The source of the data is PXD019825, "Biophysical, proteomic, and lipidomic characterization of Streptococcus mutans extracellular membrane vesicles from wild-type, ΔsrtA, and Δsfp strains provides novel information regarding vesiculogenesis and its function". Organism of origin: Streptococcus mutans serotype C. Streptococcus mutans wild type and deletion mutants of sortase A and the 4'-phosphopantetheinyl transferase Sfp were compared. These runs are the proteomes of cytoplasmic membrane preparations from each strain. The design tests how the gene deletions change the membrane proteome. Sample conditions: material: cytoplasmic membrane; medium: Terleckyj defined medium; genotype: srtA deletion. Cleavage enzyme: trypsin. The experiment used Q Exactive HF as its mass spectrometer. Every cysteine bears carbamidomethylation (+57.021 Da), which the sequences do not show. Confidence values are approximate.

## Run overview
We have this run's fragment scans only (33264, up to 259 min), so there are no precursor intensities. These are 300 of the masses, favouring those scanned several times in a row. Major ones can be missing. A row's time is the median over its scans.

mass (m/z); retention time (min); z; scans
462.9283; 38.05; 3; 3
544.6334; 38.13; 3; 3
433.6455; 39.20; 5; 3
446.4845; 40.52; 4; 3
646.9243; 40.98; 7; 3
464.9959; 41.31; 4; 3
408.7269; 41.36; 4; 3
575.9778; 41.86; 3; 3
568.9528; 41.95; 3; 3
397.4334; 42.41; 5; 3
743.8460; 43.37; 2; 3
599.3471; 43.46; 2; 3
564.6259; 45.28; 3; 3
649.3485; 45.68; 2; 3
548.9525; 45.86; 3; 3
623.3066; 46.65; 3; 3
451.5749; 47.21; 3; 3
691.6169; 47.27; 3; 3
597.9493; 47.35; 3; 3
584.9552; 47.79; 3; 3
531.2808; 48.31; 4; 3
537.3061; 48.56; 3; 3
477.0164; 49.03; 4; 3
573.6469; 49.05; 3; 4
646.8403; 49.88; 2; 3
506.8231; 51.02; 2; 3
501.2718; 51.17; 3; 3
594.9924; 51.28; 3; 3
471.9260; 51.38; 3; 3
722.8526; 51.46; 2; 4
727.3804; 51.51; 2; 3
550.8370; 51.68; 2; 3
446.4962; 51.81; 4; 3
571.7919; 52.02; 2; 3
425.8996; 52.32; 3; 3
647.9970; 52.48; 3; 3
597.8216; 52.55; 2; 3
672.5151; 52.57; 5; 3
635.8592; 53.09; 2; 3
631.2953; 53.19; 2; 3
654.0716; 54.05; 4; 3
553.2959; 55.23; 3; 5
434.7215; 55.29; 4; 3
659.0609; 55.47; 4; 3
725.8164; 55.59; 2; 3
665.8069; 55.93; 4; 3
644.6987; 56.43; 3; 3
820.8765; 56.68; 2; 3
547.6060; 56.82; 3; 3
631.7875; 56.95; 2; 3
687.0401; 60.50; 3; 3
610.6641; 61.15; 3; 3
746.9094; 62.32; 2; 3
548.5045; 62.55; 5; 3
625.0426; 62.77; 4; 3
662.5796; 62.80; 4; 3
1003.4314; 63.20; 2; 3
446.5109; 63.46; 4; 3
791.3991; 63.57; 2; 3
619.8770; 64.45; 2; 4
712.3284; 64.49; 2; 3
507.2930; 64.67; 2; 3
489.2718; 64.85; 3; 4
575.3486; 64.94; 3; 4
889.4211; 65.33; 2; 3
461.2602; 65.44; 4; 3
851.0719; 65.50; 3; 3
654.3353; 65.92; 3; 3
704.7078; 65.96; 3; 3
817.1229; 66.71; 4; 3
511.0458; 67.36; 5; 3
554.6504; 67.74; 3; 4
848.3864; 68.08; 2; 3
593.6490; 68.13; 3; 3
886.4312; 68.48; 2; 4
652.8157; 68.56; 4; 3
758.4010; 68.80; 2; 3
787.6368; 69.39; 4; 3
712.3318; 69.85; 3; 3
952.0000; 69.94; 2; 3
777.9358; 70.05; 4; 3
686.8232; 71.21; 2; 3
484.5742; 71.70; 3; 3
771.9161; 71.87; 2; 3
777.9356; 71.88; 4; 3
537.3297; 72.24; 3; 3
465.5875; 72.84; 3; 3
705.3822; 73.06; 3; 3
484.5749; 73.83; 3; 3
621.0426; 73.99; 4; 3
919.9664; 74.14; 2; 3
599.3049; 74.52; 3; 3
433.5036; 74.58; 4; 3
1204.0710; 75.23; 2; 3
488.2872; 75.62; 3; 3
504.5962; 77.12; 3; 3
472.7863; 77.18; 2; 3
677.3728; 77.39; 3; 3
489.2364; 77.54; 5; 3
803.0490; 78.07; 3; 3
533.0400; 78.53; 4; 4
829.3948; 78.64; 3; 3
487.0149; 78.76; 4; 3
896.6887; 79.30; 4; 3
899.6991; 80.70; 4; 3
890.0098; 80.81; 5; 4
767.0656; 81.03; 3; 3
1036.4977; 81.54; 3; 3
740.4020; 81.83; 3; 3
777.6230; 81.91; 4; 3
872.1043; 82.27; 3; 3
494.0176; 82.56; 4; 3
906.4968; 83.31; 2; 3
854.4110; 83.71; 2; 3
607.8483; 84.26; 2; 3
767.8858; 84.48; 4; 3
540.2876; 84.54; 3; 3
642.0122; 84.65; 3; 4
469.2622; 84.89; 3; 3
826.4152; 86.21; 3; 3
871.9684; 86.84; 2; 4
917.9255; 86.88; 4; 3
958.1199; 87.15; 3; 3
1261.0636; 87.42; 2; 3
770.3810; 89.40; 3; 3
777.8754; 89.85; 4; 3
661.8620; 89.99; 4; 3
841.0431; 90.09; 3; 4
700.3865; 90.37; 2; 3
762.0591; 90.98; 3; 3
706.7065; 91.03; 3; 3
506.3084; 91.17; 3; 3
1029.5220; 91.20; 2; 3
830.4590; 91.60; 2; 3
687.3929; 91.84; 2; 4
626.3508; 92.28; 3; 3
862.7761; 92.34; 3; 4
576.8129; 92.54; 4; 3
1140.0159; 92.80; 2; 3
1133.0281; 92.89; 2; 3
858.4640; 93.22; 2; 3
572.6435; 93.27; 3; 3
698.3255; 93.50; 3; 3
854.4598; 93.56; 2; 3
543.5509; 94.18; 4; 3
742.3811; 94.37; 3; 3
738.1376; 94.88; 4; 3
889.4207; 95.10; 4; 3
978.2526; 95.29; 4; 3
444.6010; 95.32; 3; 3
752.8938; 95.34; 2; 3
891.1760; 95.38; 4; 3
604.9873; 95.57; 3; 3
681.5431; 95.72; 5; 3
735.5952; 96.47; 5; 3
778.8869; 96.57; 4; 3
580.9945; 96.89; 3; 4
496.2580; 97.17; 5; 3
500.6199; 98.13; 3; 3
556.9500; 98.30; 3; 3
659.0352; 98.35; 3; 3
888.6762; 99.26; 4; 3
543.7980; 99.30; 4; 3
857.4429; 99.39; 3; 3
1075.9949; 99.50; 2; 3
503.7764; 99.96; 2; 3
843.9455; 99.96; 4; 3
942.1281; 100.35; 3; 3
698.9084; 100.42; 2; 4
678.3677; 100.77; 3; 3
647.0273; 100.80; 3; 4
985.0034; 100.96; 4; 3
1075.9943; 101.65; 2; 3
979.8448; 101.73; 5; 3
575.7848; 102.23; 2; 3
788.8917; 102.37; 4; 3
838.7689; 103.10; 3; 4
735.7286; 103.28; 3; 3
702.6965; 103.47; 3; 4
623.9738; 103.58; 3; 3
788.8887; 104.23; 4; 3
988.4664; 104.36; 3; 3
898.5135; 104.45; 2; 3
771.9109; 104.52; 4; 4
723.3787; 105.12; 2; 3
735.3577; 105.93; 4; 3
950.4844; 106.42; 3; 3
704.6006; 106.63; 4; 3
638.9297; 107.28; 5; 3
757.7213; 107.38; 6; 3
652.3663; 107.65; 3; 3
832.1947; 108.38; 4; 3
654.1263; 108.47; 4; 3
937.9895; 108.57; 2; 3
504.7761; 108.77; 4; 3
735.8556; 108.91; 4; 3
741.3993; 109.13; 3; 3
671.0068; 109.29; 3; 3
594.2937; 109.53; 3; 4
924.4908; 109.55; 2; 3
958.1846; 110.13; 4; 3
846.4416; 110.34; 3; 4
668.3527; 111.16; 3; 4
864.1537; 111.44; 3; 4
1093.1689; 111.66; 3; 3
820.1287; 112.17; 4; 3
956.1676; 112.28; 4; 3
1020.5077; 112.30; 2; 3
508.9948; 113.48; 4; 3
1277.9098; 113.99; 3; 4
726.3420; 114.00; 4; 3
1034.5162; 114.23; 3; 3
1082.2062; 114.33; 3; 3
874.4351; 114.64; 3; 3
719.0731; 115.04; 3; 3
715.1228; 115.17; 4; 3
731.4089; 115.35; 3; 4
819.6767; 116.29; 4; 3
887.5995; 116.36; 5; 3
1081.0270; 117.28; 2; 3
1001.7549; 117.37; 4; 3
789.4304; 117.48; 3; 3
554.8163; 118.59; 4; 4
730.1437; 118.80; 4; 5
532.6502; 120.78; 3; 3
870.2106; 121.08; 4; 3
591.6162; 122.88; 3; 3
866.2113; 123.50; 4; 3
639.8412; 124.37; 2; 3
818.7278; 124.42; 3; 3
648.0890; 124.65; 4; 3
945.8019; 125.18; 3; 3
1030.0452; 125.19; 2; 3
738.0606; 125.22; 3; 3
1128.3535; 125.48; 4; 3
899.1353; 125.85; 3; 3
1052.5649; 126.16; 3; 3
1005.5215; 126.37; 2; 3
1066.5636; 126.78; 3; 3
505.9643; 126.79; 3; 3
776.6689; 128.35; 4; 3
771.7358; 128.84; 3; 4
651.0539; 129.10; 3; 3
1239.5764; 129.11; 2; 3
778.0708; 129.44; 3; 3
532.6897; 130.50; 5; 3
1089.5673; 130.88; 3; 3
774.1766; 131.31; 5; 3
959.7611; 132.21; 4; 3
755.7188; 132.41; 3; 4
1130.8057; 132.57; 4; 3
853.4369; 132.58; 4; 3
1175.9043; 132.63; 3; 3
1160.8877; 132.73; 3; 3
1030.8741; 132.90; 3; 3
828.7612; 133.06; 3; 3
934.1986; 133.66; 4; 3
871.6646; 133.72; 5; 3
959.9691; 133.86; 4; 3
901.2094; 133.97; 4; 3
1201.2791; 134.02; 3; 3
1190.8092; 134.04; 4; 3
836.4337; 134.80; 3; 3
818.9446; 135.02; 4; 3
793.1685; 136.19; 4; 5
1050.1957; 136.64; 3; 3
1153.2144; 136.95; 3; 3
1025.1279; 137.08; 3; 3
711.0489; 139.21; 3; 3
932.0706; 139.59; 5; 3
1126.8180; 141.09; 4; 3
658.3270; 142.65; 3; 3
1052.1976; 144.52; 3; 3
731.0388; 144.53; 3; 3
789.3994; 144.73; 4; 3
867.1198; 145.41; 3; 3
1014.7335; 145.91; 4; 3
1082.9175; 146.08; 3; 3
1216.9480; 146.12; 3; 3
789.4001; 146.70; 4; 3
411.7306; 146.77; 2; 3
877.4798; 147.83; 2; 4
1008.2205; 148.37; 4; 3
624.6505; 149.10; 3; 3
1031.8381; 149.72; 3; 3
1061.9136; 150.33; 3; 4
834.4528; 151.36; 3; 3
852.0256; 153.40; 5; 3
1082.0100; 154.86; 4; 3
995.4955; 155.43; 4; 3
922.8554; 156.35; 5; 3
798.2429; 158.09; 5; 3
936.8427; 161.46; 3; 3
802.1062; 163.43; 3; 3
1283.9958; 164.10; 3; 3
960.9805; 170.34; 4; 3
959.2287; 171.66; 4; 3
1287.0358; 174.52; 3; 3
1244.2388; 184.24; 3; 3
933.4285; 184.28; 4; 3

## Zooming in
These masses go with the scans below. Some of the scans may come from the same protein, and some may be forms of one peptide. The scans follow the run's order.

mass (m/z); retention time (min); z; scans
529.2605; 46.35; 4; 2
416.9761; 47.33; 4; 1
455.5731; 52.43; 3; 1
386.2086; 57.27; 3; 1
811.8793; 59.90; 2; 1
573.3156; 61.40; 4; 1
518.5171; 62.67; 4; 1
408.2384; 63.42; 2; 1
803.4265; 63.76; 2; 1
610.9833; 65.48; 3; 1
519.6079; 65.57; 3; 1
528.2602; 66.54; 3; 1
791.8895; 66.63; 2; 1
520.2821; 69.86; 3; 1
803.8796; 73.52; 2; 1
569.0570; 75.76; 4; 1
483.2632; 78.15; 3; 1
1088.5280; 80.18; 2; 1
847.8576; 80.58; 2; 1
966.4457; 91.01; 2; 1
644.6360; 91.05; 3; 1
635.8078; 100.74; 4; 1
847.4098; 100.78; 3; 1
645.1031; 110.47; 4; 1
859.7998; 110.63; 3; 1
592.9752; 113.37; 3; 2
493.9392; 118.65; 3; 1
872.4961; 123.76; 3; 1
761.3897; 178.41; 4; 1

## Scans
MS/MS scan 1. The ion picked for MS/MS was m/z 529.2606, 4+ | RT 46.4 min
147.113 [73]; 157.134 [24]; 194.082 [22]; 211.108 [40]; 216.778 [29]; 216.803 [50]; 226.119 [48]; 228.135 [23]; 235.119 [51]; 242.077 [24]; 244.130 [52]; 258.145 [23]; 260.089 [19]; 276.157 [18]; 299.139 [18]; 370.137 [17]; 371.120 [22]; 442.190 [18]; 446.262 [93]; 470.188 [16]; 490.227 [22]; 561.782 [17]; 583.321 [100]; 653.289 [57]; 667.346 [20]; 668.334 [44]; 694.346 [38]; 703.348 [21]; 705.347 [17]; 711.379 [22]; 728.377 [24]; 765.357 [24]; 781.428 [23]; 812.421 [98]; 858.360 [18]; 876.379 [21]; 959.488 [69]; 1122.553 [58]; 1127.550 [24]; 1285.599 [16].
Peak assignments:
| m/z | ion |
|---|---|
| 147.113 | y1 +K |
| 276.157 | y2 +E |
| 446.262 | y4 +GL |
| 583.321 | y5 +H |
| 711.379 | y6 +Q |
| 812.421 | y7 +T |
| 959.488 | y8 +F |
| 1122.553 | y9 +Y |
| 561.782 | y9++ |
| 1285.599 | y10 +Y |
| 228.135 | b2 +VQ |
| 258.145 | y2-H2O |
| 694.346 | y6-NH3 |
| 211.108 | b2-NH3 |
| 470.188 | b5-NH3 |
| 705.347 | prec+++ |
| 242.077 | GSD-H2O internal |
| 244.130 | DK internal |
| 260.089 | GSD internal |
Likeliest peptide: VQGSDVDKYYFTQHGLEK (99%)

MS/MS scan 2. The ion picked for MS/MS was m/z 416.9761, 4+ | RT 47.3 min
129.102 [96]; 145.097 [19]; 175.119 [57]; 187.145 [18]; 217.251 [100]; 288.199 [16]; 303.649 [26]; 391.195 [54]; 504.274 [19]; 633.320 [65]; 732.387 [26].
Peak assignments:
| m/z | ion |
|---|---|
| 175.119 | y1 +R |
| 391.195 | y3 +SE |
| 504.274 | y4 +L |
| 633.320 | y5 +E |
| 732.387 | y6 +V |
| 145.097 | a2 |
Likeliest peptide: TAKEFLDKVELSER (90%)

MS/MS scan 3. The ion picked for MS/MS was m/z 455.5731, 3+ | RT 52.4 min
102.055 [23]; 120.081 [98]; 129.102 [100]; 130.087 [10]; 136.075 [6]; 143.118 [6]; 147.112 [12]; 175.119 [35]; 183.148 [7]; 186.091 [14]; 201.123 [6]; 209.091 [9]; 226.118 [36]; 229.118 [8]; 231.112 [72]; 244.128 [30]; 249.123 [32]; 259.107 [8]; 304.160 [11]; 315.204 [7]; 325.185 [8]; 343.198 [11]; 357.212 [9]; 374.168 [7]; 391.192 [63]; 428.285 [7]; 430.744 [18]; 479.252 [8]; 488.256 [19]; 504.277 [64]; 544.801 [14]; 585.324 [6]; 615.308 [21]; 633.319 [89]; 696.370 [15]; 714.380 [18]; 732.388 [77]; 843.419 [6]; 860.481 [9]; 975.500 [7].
Relative to scan 2, the neutral mass is about 300.18 Da lighter. The peaks in common include scan 2's y1, y3 and y4.
Peak assignments:
| m/z | ion |
|---|---|
| 175.119 | y1 +R |
| 304.160 | y2 +E |
| 391.192 | y3 +S |
| 504.277 | y4 +L |
| 860.481 | y7 +KVE |
| 430.744 | y7++ |
| 975.500 | y8 +D |
| 488.256 | y8++ |
| 544.801 | y9++ +L |
| 633.319 | b5 |
| 732.388 | b6 +V |
| 374.168 | y3-NH3 |
| 244.128 | y4-NH3++ |
| 259.107 | b2-H2O |
| 615.308 | b5-H2O |
| 714.380 | b6-H2O |
| 843.419 | b7-H2O |
| 479.252 | b8-NH3++ |
| 102.055 | a1 |
| 249.123 | a2 |
| 201.123 | LS internal |
| 229.118 | LD internal |
| 343.198 | DKV internal |
| 357.212 | LDK internal |
| 120.081 | imm(F) |
Likeliest peptide: EFLDKVELSER (99%)

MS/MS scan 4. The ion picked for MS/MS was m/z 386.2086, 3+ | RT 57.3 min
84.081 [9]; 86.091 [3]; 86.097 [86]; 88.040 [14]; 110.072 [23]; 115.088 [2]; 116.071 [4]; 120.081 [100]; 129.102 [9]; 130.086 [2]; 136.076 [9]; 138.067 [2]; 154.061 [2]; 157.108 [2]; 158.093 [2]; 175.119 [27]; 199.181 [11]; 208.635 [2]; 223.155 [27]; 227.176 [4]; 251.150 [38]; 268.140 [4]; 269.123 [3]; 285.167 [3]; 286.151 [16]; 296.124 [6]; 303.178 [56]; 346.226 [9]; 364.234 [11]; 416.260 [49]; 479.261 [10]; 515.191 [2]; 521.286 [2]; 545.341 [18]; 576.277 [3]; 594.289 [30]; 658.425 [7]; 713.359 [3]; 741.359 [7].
Peak assignments:
| m/z | ion |
|---|---|
| 175.119 | y1 +R |
| 303.178 | y2 +Q |
| 416.260 | y3 +I |
| 208.635 | y3++ |
| 251.150 | b2 +HL |
| 364.234 | b3 +I |
| 479.261 | b4 +D |
| 594.289 | b5 +D |
| 741.359 | b6 +F |
| 157.108 | y1-H2O |
| 158.093 | y1-NH3 |
| 285.167 | y2-H2O |
| 286.151 | y2-NH3 |
| 346.226 | b3-H2O |
| 576.277 | b5-H2O |
| 223.155 | a2 |
| 713.359 | a6 |
| 199.181 | LI-CO internal |
| 227.176 | LI internal |
| 86.097 | imm(L/I) |
| 88.040 | imm(D) |
| 110.072 | imm(H) |
| 120.081 | imm(F) |
Likeliest peptide: HLIDDFIQR (99%)

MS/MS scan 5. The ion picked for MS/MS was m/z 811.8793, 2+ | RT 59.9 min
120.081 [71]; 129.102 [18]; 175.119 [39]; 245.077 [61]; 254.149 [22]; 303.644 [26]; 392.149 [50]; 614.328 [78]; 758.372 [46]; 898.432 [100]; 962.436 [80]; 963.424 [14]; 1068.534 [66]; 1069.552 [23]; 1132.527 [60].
Peak assignments:
| m/z | ion |
|---|---|
| 175.119 | y1 +R |
| 614.328 | y6 |
| 758.372 | y8 +GS |
| 962.436 | y10 +GM[+15.9949] |
| 1132.527 | y12 +GI |
| 245.077 | b2 +ED |
| 392.149 | b3 +F |
| 898.432 | y10-CH4SO |
| 120.081 | imm(F) |
Likeliest peptide: EDFVGIGM[+15.9949]GSPGAVDR (90%)

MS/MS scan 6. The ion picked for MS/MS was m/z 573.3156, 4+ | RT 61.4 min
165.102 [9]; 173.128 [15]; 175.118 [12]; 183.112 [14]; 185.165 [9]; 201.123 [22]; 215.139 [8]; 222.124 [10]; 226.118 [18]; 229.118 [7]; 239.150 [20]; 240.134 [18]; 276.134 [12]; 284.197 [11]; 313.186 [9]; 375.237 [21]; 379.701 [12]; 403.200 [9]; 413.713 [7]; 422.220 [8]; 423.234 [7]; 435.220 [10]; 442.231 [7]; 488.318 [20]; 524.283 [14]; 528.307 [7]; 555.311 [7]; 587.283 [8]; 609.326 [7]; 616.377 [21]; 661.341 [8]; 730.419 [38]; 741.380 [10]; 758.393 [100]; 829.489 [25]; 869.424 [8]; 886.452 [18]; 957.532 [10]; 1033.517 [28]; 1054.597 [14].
Peak assignments:
| m/z | ion |
|---|---|
| 175.118 | y1 +R |
| 423.234 | y3 +FT |
| 524.283 | y4 +T |
| 661.341 | y5 +H |
| 758.393 | y6 +P |
| 379.701 | y6++ |
| 886.452 | y7 +Q |
| 1033.517 | y8 +F |
| 609.326 | y10++ +AI |
| 869.424 | y7-NH3 |
| 435.220 | y7-NH3++ |
| 239.150 | b2-H2O |
| 240.134 | b2-NH3 |
| 403.200 | b3-NH3 |
| 587.283 | b5-NH3 |
| 422.220 | b7-H2O++ |
| 226.118 | QP internal |
| 276.134 | FQ internal |
| 284.197 | IVA internal |
| 313.186 | PSK internal |
| 442.231 | PSKE internal |
| 555.311 | PSKEI internal |
Likeliest peptide: QKYPSKEIVAIFQPHTFTR (90%)
Likely also present: EVYNGTPQVNQISLR, 3+, precursor 573.30. Ions: b2 229.118, y3 375.237, y4 488.318, y5 616.377, y6 730.419, y7 829.489, y9 1054.597

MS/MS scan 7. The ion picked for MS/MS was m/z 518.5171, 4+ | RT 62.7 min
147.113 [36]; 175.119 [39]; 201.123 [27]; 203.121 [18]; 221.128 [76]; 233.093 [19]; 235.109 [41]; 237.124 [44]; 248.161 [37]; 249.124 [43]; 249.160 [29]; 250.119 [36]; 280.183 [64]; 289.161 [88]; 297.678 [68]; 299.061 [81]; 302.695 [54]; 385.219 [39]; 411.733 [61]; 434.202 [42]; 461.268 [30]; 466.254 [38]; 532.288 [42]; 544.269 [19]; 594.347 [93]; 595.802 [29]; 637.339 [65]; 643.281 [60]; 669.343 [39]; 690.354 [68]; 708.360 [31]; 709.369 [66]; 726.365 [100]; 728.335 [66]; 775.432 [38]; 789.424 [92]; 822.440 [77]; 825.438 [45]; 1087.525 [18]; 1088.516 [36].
Peak assignments:
| m/z | ion |
|---|---|
| 147.113 | y1 +K |
| 248.161 | y2 +T |
| 385.219 | y3 +H |
| 532.288 | y4 +F |
| 669.343 | y5 +H |
| 726.365 | y6 +G |
| 825.438 | y7 +V |
| 1087.525 | y9 +DF |
| 544.269 | y9++ |
| 708.360 | y6-H2O |
| 709.369 | y6-H2O isotope |
Likeliest peptide: LKNYLSTYDFVGHFHTK with an M+1 precursor (98%)

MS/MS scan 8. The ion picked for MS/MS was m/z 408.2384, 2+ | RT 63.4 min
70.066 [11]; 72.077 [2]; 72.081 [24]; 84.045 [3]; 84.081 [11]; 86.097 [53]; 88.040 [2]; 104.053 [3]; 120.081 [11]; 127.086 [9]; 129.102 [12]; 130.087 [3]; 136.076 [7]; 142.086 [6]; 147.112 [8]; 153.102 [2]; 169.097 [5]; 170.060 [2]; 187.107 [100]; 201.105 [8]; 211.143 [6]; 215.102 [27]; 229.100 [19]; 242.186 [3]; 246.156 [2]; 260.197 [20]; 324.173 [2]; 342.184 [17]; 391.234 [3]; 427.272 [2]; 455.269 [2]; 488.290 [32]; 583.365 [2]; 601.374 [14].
Peak assignments:
| m/z | ion |
|---|---|
| 147.112 | y1 +K |
| 260.197 | y2 +L |
| 391.234 | y3 +M |
| 488.290 | y4 +P |
| 601.374 | y5 +L |
| 215.102 | b2 +DV |
| 129.102 | y1-H2O |
| 130.087 | y1-NH3 |
| 242.186 | y2-H2O |
| 88.040 | a1 |
| 187.107 | a2 |
| 201.105 | PM-CO internal |
| 211.143 | LP internal |
| 229.100 | PM internal |
| 342.184 | LPM internal |
| 455.269 | LPML internal |
| 70.066 | imm(P) |
| 72.081 | imm(V) |
| 84.081 | imm(K-NH3) |
| 86.097 | imm(L/I) |
| 104.053 | imm(M) |
Likeliest peptide: DVLPMLK (99%)

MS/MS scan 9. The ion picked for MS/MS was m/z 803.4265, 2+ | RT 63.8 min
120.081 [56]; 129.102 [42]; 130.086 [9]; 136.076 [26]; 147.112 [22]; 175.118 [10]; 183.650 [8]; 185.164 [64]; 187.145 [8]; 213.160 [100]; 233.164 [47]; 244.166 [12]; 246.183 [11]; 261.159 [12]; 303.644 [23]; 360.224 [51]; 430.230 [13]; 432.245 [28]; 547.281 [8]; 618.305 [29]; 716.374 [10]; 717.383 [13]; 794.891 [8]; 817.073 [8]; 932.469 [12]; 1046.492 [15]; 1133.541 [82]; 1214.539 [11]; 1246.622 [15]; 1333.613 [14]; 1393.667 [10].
Peak assignments:
| m/z | ion |
|---|---|
| 147.112 | y1 +K |
| 246.183 | y2 +V |
| 432.245 | y4 +AD |
| 547.281 | y5 +D |
| 618.305 | y6 +A |
| 717.383 | y7 +V |
| 932.469 | y9 +SQ |
| 1046.492 | y10 +N |
| 1133.541 | y11 +S |
| 1246.622 | y12 +I |
| 213.160 | b2 +VI |
| 360.224 | b3 +F |
| 129.102 | y1-H2O |
| 130.086 | y1-NH3 |
| 185.164 | a2 |
| 233.164 | IF-CO internal |
| 261.159 | IF internal |
| 120.081 | imm(F) |
Likeliest peptide: VIFISNSQVADADVK (99%)

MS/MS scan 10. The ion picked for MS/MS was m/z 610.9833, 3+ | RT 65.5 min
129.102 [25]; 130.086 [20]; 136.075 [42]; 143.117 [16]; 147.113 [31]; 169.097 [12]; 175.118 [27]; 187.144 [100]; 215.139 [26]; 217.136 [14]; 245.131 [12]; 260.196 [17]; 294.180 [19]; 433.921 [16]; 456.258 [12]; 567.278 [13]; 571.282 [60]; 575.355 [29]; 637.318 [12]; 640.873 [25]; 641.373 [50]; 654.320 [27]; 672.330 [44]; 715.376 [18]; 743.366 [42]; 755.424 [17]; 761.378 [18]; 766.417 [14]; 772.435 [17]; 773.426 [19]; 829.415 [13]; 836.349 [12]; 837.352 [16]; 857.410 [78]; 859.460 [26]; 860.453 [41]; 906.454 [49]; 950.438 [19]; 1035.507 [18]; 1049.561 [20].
Peak assignments:
| m/z | ion |
|---|---|
| 147.113 | y1 +K |
| 567.278 | y5 |
| 906.454 | y8 +PEI |
| 1035.507 | y9 +E |
| 215.139 | b2 +TI |
| 129.102 | y1-H2O |
| 130.086 | y1-NH3 |
| 743.366 | y13-H2O++ |
| 641.373 | b6-H2O |
| 187.144 | a2 |
| 136.075 | imm(Y) |
Likeliest peptide: TIIMVTHEPEIADYAK (90%)

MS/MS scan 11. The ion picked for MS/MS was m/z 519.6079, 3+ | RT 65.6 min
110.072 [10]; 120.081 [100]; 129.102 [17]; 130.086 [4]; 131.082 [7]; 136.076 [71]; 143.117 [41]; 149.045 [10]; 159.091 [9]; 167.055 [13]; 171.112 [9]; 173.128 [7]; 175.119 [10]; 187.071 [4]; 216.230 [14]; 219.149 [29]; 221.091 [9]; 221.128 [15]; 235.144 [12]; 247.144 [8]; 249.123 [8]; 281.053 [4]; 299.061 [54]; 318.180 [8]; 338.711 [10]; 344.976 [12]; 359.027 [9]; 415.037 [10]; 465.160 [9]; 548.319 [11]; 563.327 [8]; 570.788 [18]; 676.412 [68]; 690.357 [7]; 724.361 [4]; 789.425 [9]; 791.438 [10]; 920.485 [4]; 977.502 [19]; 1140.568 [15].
Peak assignments:
| m/z | ion |
|---|---|
| 676.412 | y5 |
| 338.711 | y5++ |
| 791.438 | y6 +D |
| 920.485 | y7 +E |
| 977.502 | y8 +G |
| 1140.568 | y9 +Y |
| 570.788 | y9++ |
| 171.112 | b2 +GL |
| 318.180 | b3 +F |
| 129.102 | y1-H2O |
| 130.086 | y1-NH3 |
| 143.117 | a2 |
| 187.071 | GE internal |
| 219.149 | FV-CO internal |
| 221.091 | YG internal |
| 247.144 | FV internal |
| 465.160 | YGED internal |
| 120.081 | imm(F) |
| 136.076 | imm(Y) |
Likeliest peptide: GLFVYGEDPYLRK (99%)

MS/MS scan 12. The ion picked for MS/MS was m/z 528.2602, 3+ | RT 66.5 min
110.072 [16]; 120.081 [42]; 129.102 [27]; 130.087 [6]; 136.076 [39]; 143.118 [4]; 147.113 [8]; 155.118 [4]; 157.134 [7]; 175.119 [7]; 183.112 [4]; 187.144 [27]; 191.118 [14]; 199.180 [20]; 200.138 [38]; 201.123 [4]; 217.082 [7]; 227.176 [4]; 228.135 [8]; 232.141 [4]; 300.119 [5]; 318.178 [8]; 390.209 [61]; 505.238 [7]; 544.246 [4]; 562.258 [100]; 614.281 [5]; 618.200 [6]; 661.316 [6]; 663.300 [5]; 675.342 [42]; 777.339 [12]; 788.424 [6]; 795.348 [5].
Peak assignments:
| m/z | ion |
|---|---|
| 175.119 | y1 +R |
| 232.141 | y2 +G |
| 390.209 | y4 +GT |
| 505.238 | y5 +D |
| 562.258 | y6 +G |
| 675.342 | y7 +I |
| 788.424 | y8 +L |
| 228.135 | b2 +NI |
| 795.348 | b7 |
| 544.246 | y6-H2O |
| 614.281 | b6-H2O |
| 777.339 | b7-H2O |
| 200.138 | a2 |
| 199.180 | LI-CO internal |
| 217.082 | TD internal |
| 227.176 | LI internal |
| 136.076 | imm(Y) |
Likeliest peptide: NITDTSYLIGDGTGR (99%)

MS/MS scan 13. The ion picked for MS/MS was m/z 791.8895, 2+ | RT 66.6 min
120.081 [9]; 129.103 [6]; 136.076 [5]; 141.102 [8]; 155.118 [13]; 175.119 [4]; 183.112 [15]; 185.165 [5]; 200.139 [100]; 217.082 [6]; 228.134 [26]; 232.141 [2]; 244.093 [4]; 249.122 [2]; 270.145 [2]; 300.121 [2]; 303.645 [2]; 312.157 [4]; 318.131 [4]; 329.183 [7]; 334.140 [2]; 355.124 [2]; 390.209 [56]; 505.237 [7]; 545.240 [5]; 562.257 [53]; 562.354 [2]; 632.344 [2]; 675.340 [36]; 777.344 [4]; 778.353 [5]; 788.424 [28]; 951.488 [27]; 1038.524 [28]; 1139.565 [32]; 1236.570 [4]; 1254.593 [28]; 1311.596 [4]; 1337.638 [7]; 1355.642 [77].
The same neutral mass as scan 12, at another charge and at about the same time. The peaks in common include scan 12's b2, y1, y2, y4, y5, y6, y7 and y8.
Peak assignments:
| m/z | ion |
|---|---|
| 175.119 | y1 +R |
| 232.141 | y2 +G |
| 390.209 | y4 +GT |
| 505.237 | y5 +D |
| 562.257 | y6 +G |
| 675.340 | y7 +I |
| 788.424 | y8 +L |
| 951.488 | y9 +Y |
| 1038.524 | y10 +S |
| 1139.565 | y11 +T |
| 1254.593 | y12 +D |
| 1355.642 | y13 +T |
| 228.134 | b2 +NI |
| 329.183 | b3 +T |
| 1337.638 | y13-H2O |
| 312.157 | b3-NH3 |
| 777.344 | b7-H2O |
| 200.139 | a2 |
| 217.082 | TD internal |
| 300.121 | TDT-H2O internal |
| 318.131 | TDT internal |
| 136.076 | imm(Y) |
Likeliest peptide: NITDTSYLIGDGTGR (99%)

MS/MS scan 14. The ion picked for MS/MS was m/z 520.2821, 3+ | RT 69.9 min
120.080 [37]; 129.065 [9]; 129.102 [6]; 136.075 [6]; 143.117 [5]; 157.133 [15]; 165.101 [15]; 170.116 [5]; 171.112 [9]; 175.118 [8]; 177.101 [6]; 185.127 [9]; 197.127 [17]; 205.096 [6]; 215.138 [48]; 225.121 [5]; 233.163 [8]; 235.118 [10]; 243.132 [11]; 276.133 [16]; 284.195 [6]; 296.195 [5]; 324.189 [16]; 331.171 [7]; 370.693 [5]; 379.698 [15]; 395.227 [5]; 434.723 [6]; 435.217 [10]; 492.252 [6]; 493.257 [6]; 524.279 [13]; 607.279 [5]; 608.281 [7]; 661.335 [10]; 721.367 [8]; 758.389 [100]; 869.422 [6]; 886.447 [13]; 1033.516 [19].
Against scan 6, this peptide measures about 731.41 Da lighter. The peaks in common include scan 6's y1, y4, y5, y6, y6++, y7 and y8.
Peak assignments:
| m/z | ion |
|---|---|
| 175.118 | y1 +R |
| 524.279 | y4 +TFT |
| 661.335 | y5 +H |
| 331.171 | y5++ |
| 758.389 | y6 +P |
| 379.698 | y6++ |
| 886.447 | y7 +Q |
| 1033.516 | y8 +F |
| 243.132 | b2 +EI |
| 370.693 | y6-H2O++ |
| 869.422 | y7-NH3 |
| 434.723 | y7-H2O++ |
| 435.217 | y7-NH3++ |
| 225.121 | b2-H2O |
| 324.189 | b3-H2O |
| 395.227 | b4-H2O |
| 215.138 | a2 |
| 143.117 | VA-CO internal |
| 157.133 | AI-CO internal |
| 171.112 | VA internal |
| 185.127 | AI internal |
| 235.118 | PH internal |
| 276.133 | FQ internal |
| 284.195 | IVA internal |
| 120.080 | imm(F) |
Likeliest peptide: EIVAIFQPHTFTR (99%)

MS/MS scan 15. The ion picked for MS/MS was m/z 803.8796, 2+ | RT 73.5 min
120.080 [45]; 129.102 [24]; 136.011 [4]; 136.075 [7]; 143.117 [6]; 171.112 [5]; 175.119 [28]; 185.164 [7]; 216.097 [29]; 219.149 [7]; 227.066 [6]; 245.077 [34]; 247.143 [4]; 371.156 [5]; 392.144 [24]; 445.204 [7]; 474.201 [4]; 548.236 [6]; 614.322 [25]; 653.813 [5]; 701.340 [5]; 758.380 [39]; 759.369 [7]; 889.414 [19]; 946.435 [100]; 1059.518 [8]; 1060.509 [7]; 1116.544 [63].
Against scan 5, this peptide measures about 16.00 Da lighter. Recurring here: that scan's b2, b3, y1, y6 and y8. Moved by the same mass: scan 5's y10 to 946.435, y12 to 1116.544.
Peak assignments:
| m/z | ion |
|---|---|
| 175.119 | y1 +R |
| 614.322 | y6 |
| 758.380 | y8 +GS |
| 889.414 | y9 +M |
| 946.435 | y10 +G |
| 1059.518 | y11 +I |
| 1116.544 | y12 +G |
| 245.077 | b2 +ED |
| 392.144 | b3 +F |
| 548.236 | b5 +VG |
| 227.066 | b2-H2O |
| 143.117 | GI-CO internal |
| 171.112 | GI internal |
| 219.149 | FV-CO internal |
| 247.143 | FV internal |
| 120.080 | imm(F) |
Likeliest peptide: EDFVGIGMGSPGAVDR (99%)

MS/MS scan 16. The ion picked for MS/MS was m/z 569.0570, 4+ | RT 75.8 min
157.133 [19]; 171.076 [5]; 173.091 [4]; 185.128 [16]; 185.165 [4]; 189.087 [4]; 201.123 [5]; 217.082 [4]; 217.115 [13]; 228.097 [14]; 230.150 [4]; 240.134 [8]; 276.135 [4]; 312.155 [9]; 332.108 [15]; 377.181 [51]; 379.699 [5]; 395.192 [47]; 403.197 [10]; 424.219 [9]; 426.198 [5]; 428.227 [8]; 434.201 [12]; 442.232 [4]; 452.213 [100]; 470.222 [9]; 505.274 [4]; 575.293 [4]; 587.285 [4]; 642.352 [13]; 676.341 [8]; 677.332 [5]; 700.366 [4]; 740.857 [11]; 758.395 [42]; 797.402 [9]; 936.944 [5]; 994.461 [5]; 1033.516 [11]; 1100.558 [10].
Relative to scan 6, the neutral mass is about 17.03 Da lighter. Shared peaks include scan 6's y6, y6++ and y8.
Peak assignments:
| m/z | ion |
|---|---|
| 758.395 | y6 |
| 379.699 | y6++ |
| 1033.516 | y8 +FQ |
| 240.134 | b2 +[-17.0265]-QK |
| 403.197 | b3 +Y |
| 587.285 | b5 +PS |
| 700.366 | b18+++ |
Likeliest peptide: [-17.0265]-QKYPSKEIVAIFQPHTFTR (90%)

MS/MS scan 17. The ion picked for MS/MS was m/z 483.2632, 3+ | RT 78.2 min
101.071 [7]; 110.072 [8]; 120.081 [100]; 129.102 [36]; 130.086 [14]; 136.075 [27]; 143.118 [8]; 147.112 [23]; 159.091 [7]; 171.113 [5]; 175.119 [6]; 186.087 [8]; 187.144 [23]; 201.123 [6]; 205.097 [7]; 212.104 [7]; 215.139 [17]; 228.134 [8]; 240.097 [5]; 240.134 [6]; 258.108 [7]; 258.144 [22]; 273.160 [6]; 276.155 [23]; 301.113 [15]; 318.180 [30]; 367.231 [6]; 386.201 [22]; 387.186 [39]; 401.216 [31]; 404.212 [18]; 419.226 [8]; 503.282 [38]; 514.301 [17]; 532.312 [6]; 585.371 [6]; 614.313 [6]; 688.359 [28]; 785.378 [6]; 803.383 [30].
Peak assignments:
| m/z | ion |
|---|---|
| 147.112 | y1 +K |
| 276.155 | y2 +E |
| 404.212 | y3 +Q |
| 503.282 | y4 +V |
| 688.359 | y6 +GQ |
| 803.383 | y7 +D |
| 205.097 | b2 +FG |
| 318.180 | b3 +I |
| 532.312 | b5 +LT |
| 129.102 | y1-H2O |
| 130.086 | y1-NH3 |
| 258.144 | y2-H2O |
| 386.201 | y3-H2O |
| 387.186 | y3-NH3 |
| 614.313 | y5-NH3 |
| 785.378 | y7-H2O |
| 514.301 | b5-H2O |
| 143.118 | GI-CO internal |
| 171.113 | GI internal |
| 186.087 | GQ internal |
| 187.144 | LT-CO internal |
| 215.139 | LT internal |
| 228.134 | QV internal |
| 240.097 | QE-H2O internal |
| 258.108 | QE internal |
| 301.113 | DGQ internal |
| 101.071 | imm(Q) |
| 120.081 | imm(F) |
Likeliest peptide: FGILTLDGQVQEK (98%)

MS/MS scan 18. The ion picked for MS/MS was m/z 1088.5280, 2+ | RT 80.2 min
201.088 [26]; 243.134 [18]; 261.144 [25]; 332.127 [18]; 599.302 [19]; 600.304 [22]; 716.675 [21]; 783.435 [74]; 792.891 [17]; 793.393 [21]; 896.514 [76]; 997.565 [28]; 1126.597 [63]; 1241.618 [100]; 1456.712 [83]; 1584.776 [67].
Peak assignments:
| m/z | ion |
|---|---|
| 261.144 | y2 +LE |
| 783.435 | b7 |
| 896.514 | b8 +I |
| 997.565 | b9 +T |
| 1126.597 | b10 +E |
| 1241.618 | b11 +D |
| 1456.712 | b13 +SQ |
| 1584.776 | b14 +Q |
| 792.891 | b14++ |
| 243.134 | y2-H2O |
| 201.088 | AE internal |
| 332.127 | MAE internal |
| 793.393 | b14++ isotope |
Likeliest peptide: IVIRDGEITEDSQQMAELE (90%)

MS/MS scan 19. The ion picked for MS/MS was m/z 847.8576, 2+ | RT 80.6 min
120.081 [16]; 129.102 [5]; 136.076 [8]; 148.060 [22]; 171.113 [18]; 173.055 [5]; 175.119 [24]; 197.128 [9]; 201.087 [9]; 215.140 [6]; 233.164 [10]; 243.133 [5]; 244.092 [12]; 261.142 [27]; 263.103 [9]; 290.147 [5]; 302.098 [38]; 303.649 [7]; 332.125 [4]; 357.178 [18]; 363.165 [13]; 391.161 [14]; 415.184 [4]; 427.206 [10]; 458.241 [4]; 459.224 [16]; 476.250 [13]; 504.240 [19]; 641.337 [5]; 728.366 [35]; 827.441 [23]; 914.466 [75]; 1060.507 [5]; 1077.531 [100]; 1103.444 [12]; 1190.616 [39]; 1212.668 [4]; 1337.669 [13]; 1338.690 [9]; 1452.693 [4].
Compared with scan 18, this peptide measures about 481.34 Da lighter. Shared peaks include that scan's y2. Shifted by that mass: scan 18's b7 to 302.098 (b3 here), b8 to 415.184 (b4 here), b14 to 1103.444 (b10 here).
Peak assignments:
| m/z | ion |
|---|---|
| 148.060 | y1 +E |
| 261.142 | y2 +L |
| 173.055 | b2 +DG |
| 302.098 | b3 +E |
| 415.184 | b4 +I |
| 1103.444 | b10 |
| 243.133 | y2-H2O |
Likeliest peptide: DGEITEDSQQMAELE (90%)
Likely also present: IGADFLYSVSTLHDR, 2+, precursor 847.43. Ions: b2 171.113, y1 175.119, y2 290.147, b4 357.178, y3 427.206, y5 641.337, y6 728.366, y7 827.441, y8 914.466, y9 1077.531, y10 1190.616

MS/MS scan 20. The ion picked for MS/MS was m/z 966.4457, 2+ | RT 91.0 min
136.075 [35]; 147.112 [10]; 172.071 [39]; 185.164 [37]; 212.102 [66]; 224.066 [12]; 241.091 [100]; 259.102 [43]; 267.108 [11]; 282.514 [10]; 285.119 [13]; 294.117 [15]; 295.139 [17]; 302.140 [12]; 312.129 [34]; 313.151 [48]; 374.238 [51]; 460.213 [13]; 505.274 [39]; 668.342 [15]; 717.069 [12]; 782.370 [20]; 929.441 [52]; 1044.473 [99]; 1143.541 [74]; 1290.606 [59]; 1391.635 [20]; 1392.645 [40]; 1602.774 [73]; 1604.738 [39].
Peak assignments:
| m/z | ion |
|---|---|
| 147.112 | y1 +K |
| 374.238 | y4 +GGI |
| 505.274 | y5 +M |
| 668.342 | y6 +Y |
| 782.370 | y7 +N |
| 929.441 | y8 +F |
| 1044.473 | y9 +D |
| 1143.541 | y10 +V |
| 1290.606 | y11 +F |
| 1391.635 | y12 +T |
| 1602.774 | y14 +PN |
| 172.071 | b2 +GN |
| 259.102 | b3 +S |
| 241.091 | b3-H2O |
| 312.129 | b4-H2O |
| 212.102 | PN internal |
| 295.139 | PNT-H2O internal |
| 313.151 | PNT internal |
| 460.213 | PNTF internal |
| 136.075 | imm(Y) |
Likeliest peptide: GNSAPNTFVDFNYMGGIK (90%)

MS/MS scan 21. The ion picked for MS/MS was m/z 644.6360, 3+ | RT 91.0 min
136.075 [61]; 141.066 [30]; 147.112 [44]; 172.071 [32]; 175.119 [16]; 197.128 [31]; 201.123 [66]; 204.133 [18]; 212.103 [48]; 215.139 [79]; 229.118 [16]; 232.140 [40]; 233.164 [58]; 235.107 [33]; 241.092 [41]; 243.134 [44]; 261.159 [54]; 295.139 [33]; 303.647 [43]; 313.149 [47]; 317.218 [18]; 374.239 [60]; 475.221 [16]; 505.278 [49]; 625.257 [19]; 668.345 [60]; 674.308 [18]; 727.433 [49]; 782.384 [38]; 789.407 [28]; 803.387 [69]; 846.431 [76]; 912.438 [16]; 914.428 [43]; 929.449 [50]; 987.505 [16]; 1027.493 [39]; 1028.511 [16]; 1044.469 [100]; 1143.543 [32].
The same neutral mass as scan 20, in a different charge state and at about the same time. Shared peaks include that scan's y1, y4, y5, y6, y7, y8, y9 and y10.
Peak assignments:
| m/z | ion |
|---|---|
| 147.112 | y1 +K |
| 317.218 | y3 +GI |
| 374.239 | y4 +G |
| 505.278 | y5 +M |
| 668.345 | y6 +Y |
| 782.384 | y7 +N |
| 929.449 | y8 +F |
| 1044.469 | y9 +D |
| 1143.543 | y10 +V |
| 172.071 | b2 +GN |
| 241.092 | b3-H2O |
| 625.257 | b7-NH3 |
| 295.139 | PNT-H2O internal |
| 313.149 | PNT internal |
| 674.308 | PNTFVD internal |
| 136.075 | imm(Y) |
Likeliest peptide: GNSAPNTFVDFNYMGGIK (99%)

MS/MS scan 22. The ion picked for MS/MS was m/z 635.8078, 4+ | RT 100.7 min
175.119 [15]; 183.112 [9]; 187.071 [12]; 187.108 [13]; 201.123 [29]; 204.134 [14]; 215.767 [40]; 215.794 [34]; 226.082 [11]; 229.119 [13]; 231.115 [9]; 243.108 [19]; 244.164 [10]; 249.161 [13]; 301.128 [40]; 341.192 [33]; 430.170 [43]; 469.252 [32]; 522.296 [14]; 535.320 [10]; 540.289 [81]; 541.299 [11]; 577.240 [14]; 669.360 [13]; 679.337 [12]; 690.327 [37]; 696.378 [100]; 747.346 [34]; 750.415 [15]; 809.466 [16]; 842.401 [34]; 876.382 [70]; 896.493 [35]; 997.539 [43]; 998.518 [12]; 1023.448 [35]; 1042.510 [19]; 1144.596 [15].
Peak assignments:
| m/z | ion |
|---|---|
| 204.134 | y2 +GK |
| 341.192 | y3 +H |
| 469.252 | y5 +GA |
| 540.289 | y6 +A |
| 696.378 | y8 +GV |
| 809.466 | y9 +L |
| 896.493 | y10 +S |
| 997.539 | y11 +T |
| 1144.596 | y12 +F |
| 301.128 | b2 +YH |
| 430.170 | b3 +E |
| 577.240 | b4 +F |
| 690.327 | b5 +L |
| 747.346 | b6 +G |
| 876.382 | b7 +E |
| 1023.448 | b8 +F |
| 187.108 | y2-NH3 |
| 183.112 | SL-H2O internal |
| 187.071 | GE internal |
| 201.123 | SL internal |
| 243.108 | NQ internal |
Likeliest peptide: YHEFLGEFMNQFTSLGVAGAHGK (99%)

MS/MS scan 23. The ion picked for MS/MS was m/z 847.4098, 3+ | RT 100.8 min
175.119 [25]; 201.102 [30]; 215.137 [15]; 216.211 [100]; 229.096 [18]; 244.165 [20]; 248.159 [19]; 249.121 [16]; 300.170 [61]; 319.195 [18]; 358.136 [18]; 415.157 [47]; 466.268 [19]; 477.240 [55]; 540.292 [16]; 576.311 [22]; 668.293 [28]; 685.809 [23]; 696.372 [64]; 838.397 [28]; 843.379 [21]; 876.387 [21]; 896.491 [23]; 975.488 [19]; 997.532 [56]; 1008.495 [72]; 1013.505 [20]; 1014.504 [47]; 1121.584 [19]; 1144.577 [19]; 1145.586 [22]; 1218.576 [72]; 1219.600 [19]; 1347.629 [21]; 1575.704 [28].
The same neutral mass as scan 22, at another charge and at about the same time. Recurring here: scan 22's b7, y6, y8, y10 and y11.
Peak assignments:
| m/z | ion |
|---|---|
| 540.292 | y6 |
| 696.372 | y8 +GV |
| 896.491 | y10 +SL |
| 997.532 | y11 +T |
| 876.387 | b7 |
Likeliest peptide: YHEFLGEFMNQFTSLGVAGAHGK (60%)

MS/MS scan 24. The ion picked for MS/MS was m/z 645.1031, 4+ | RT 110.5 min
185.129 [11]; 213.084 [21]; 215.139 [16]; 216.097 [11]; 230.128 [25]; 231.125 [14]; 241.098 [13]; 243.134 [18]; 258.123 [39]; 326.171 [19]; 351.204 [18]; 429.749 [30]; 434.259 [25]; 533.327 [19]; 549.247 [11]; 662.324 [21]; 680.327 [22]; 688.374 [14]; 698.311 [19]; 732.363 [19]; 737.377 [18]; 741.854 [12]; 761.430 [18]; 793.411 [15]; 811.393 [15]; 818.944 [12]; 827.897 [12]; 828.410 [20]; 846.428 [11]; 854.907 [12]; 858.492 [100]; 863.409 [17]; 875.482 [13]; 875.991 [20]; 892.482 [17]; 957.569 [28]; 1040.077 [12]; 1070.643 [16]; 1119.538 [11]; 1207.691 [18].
Peak assignments:
| m/z | ion |
|---|---|
| 434.259 | y4 |
| 533.327 | y5 +V |
| 761.430 | y7 +DI |
| 858.492 | y8 +P |
| 429.749 | y8++ |
| 957.569 | y9 +V |
| 1070.643 | y10 +I |
| 1207.691 | y11 +H |
| 818.944 | y15++ |
| 875.482 | y16++ +L |
| 258.123 | b2 +WA |
| 828.410 | b7 |
| 698.311 | b6-NH3 |
| 811.393 | b7-NH3 |
| 230.128 | a2 |
| 185.129 | AI internal |
| 215.139 | IE-CO internal |
| 216.097 | TN internal |
| 243.134 | IE internal |
| 326.171 | PDI internal |
| 875.991 | y16++ isotope |
Likeliest peptide: WAIETNILEDGKHIVPDIVSSIK (90%)

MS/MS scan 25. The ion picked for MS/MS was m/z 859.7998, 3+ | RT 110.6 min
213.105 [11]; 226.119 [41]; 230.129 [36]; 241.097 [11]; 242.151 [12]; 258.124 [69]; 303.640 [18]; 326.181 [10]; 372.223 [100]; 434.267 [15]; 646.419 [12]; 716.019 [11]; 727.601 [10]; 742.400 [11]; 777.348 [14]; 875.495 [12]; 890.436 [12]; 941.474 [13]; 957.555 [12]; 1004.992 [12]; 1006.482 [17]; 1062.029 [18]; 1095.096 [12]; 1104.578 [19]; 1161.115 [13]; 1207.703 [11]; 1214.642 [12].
The same neutral mass as scan 24, at another charge and at about the same time. Shared peaks include scan 24's b2, y4, y9, y11 and y16++.
Peak assignments:
| m/z | ion |
|---|---|
| 434.267 | y4 |
| 646.419 | y6 +IV |
| 957.555 | y9 +VPD |
| 1207.703 | y11 +HI |
| 875.495 | y16++ |
| 258.124 | b2 +WA |
| 372.223 | y7-H2O++ |
| 1095.096 | y20-H2O++ |
| 230.129 | a2 |
Likeliest peptide: WAIETNILEDGKHIVPDIVSSIK (90%)

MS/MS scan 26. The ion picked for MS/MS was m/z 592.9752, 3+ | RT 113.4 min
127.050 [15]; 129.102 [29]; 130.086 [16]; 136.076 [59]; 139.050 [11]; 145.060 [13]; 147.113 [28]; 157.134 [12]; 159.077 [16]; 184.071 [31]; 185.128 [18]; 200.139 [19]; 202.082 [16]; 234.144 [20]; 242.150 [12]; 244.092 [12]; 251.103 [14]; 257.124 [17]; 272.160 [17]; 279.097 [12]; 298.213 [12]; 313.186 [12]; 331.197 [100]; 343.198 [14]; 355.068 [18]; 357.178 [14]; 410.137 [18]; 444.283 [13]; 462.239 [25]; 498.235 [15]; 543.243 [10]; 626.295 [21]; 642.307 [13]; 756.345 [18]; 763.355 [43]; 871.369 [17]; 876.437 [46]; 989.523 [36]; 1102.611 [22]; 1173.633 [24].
Peak assignments:
| m/z | ion |
|---|---|
| 147.113 | y1 +K |
| 498.235 | y4 +MGY |
| 626.295 | y5 +Q |
| 763.355 | y6 +H |
| 876.437 | y7 +L |
| 989.523 | y8 +L |
| 1102.611 | y9 +L |
| 1173.633 | y10 +A |
| 145.060 | b2 +GS |
| 202.082 | b3 +G |
| 129.102 | y1-H2O |
| 130.086 | y1-NH3 |
| 127.050 | b2-H2O |
| 184.071 | b3-H2O |
| 157.134 | AL-CO internal |
| 159.077 | SA internal |
| 185.128 | AL internal |
| 272.160 | SAL internal |
| 298.213 | LAL internal |
| 343.198 | SALA internal |
| 136.076 | imm(Y) |
Likeliest peptide: GSGMSALALLLHQMGYK (99%)

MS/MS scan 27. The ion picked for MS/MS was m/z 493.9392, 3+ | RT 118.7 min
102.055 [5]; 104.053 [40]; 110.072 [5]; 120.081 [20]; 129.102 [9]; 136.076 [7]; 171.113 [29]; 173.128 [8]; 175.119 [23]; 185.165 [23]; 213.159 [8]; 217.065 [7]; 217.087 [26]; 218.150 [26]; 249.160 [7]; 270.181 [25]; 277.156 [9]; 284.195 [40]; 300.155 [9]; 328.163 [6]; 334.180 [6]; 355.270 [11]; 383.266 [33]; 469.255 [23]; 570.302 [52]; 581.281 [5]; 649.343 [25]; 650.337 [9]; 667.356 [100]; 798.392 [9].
Peak assignments:
| m/z | ion |
|---|---|
| 175.119 | y1 +R |
| 469.255 | y3 +FF |
| 570.302 | y4 +T |
| 667.356 | y5 +P |
| 334.180 | y5++ |
| 798.392 | y6 +M |
| 171.113 | b2 +IG |
| 284.195 | b3 +L |
| 383.266 | b4 +V |
| 649.343 | y5-H2O |
| 650.337 | y5-NH3 |
| 355.270 | a4 |
| 185.165 | LV-CO internal |
| 213.159 | LV internal |
| 270.181 | GLV internal |
| 300.155 | IAD internal |
| 104.053 | imm(M) |
| 120.081 | imm(F) |
Likeliest peptide: IGLVIADMPTFFR (99%)

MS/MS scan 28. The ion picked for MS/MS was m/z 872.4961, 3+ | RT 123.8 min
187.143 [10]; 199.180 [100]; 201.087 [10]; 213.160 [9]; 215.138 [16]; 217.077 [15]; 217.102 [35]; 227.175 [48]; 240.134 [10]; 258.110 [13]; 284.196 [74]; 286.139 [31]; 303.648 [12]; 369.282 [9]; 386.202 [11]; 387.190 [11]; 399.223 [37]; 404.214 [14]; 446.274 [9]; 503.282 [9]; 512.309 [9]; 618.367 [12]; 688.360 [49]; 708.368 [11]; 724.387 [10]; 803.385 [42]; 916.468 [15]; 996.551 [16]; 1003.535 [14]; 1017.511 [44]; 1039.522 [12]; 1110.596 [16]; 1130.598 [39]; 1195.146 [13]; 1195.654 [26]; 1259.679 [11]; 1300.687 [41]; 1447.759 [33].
Compared with scan 17, the neutral mass is about 1167.70 Da heavier. Shared peaks include that scan's y3, y4, y6 and y7.
Peak assignments:
| m/z | ion |
|---|---|
| 404.214 | y3 +QEK |
| 503.282 | y4 +V |
| 688.360 | y6 +GQ |
| 803.385 | y7 +D |
| 916.468 | y8 +L |
| 1017.511 | y9 +T |
| 1130.598 | y10 +L |
| 1300.687 | y12 +GI |
| 1447.759 | y13 +F |
| 724.387 | y13++ |
| 1195.146 | y23++ |
| 227.175 | b2 +LL |
| 284.196 | b3 +G |
| 512.309 | b5 +ID |
| 386.202 | y3-H2O |
| 387.190 | y3-NH3 |
| 199.180 | a2 |
| 187.143 | LT-CO internal |
| 215.138 | LT internal |
| 258.110 | QE internal |
| 286.139 | GID internal |
| 399.223 | LGID internal |
| 446.274 | IKFG internal |
| 1195.654 | y23++ isotope |
Likeliest peptide: LLGIDLGGTSIKFGILTLDGQVQEK (99%)

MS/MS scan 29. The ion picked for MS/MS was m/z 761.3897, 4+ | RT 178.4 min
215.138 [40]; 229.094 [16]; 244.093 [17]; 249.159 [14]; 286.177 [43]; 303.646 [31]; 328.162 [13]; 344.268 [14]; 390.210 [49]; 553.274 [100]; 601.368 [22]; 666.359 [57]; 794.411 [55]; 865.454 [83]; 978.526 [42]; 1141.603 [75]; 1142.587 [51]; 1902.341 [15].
Peak assignments:
| m/z | ion |
|---|---|
| 390.210 | y4 |
| 553.274 | y5 +Y |
| 666.359 | y6 +I |
| 794.411 | y7 +Q |
| 865.454 | y8 +A |
| 1141.603 | y10 +YL |
| 215.138 | b2 +TI |
| 286.177 | b3 +A |
| 244.093 | NE internal |
Likeliest peptide: TIALLDEFAQALNEADSVYLAQIYGSAR (90%)

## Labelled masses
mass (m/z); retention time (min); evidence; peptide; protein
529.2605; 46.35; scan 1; VQGSDVDKYYFTQHGLEK; murC
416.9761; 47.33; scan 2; TAKEFLDKVELSER; ABC transporter ATP-binding protein (A0AAX1K4E5)
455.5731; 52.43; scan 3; EFLDKVELSER; ABC transporter ATP-binding protein (A0AAX1K4E5)
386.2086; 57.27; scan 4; HLIDDFIQR; rgpF
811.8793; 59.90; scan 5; EDFVGIGM[+15.9949]GSPGAVDR; glk
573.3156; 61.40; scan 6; QKYPSKEIVAIFQPHTFTR; murC
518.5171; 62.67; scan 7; LKNYLSTYDFVGHFHTK with an M+1 precursor; rgpF
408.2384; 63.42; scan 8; DVLPMLK; rgpF
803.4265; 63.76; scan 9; VIFISNSQVADADVK; rgpF
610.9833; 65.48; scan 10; TIIMVTHEPEIADYAK; ABC transporter ATP-binding protein (A0AAX1K4E5)
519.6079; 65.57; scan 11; GLFVYGEDPYLRK; murC
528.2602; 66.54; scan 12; NITDTSYLIGDGTGR; murC
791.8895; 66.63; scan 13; NITDTSYLIGDGTGR; murC
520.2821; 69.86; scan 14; EIVAIFQPHTFTR; murC
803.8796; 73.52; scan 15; EDFVGIGMGSPGAVDR; glk
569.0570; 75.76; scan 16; [-17.0265]-QKYPSKEIVAIFQPHTFTR; murC
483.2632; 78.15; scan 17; FGILTLDGQVQEK; glk
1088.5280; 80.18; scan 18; IVIRDGEITEDSQQMAELE; ABC transporter ATP-binding protein (A0AAX1K4E5)
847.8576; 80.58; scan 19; DGEITEDSQQMAELE; ABC transporter ATP-binding protein (A0AAX1K4E5)
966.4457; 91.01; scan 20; GNSAPNTFVDFNYMGGIK; rgpF
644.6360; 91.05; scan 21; GNSAPNTFVDFNYMGGIK; rgpF
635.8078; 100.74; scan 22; YHEFLGEFMNQFTSLGVAGAHGK; murC
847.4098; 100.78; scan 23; YHEFLGEFMNQFTSLGVAGAHGK (uncertain); murC, if the peptide is right
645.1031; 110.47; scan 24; WAIETNILEDGKHIVPDIVSSIK; glk
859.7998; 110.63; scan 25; WAIETNILEDGKHIVPDIVSSIK; glk
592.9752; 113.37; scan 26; GSGMSALALLLHQMGYK; murC
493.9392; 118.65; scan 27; IGLVIADMPTFFR; rgpF
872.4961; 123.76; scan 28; LLGIDLGGTSIKFGILTLDGQVQEK; glk
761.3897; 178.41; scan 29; TIALLDEFAQALNEADSVYLAQIYGSAR; murC

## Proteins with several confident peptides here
- Scans 1, 6, 11, 12, 13, 14, 16, 22, 26 and 29: 8 peptides of UDP-N-acetylmuramate--L-alanine ligase (murC, Q8DSP4). These scans cover residues 21-55, 101-123, 136-150, 210-222 and 340-386 of its 452 residues. Scan 23 may belong here too.
- Scans 2, 3, 10, 18 and 19: 5 peptides of ABC transporter ATP-binding protein (IGS65_003820, A0AAX1K4E5). These scans cover residues 127-140, 199-214 and 217-235 of its 235 residues.
- Scans 4, 7, 8, 9, 20, 21 and 27: 6 peptides of RgpFc protein (rgpF, Q8DUS1). These scans cover residues 34-48, 54-62, 349-372, 410-422 and 539-556 of its 583 residues.
- Scans 5, 15, 17, 24, 25 and 28: 4 peptides of Glucokinase (glk, Q8DVE8). These scans cover residues 5-52 and 63-78 of its 323 residues.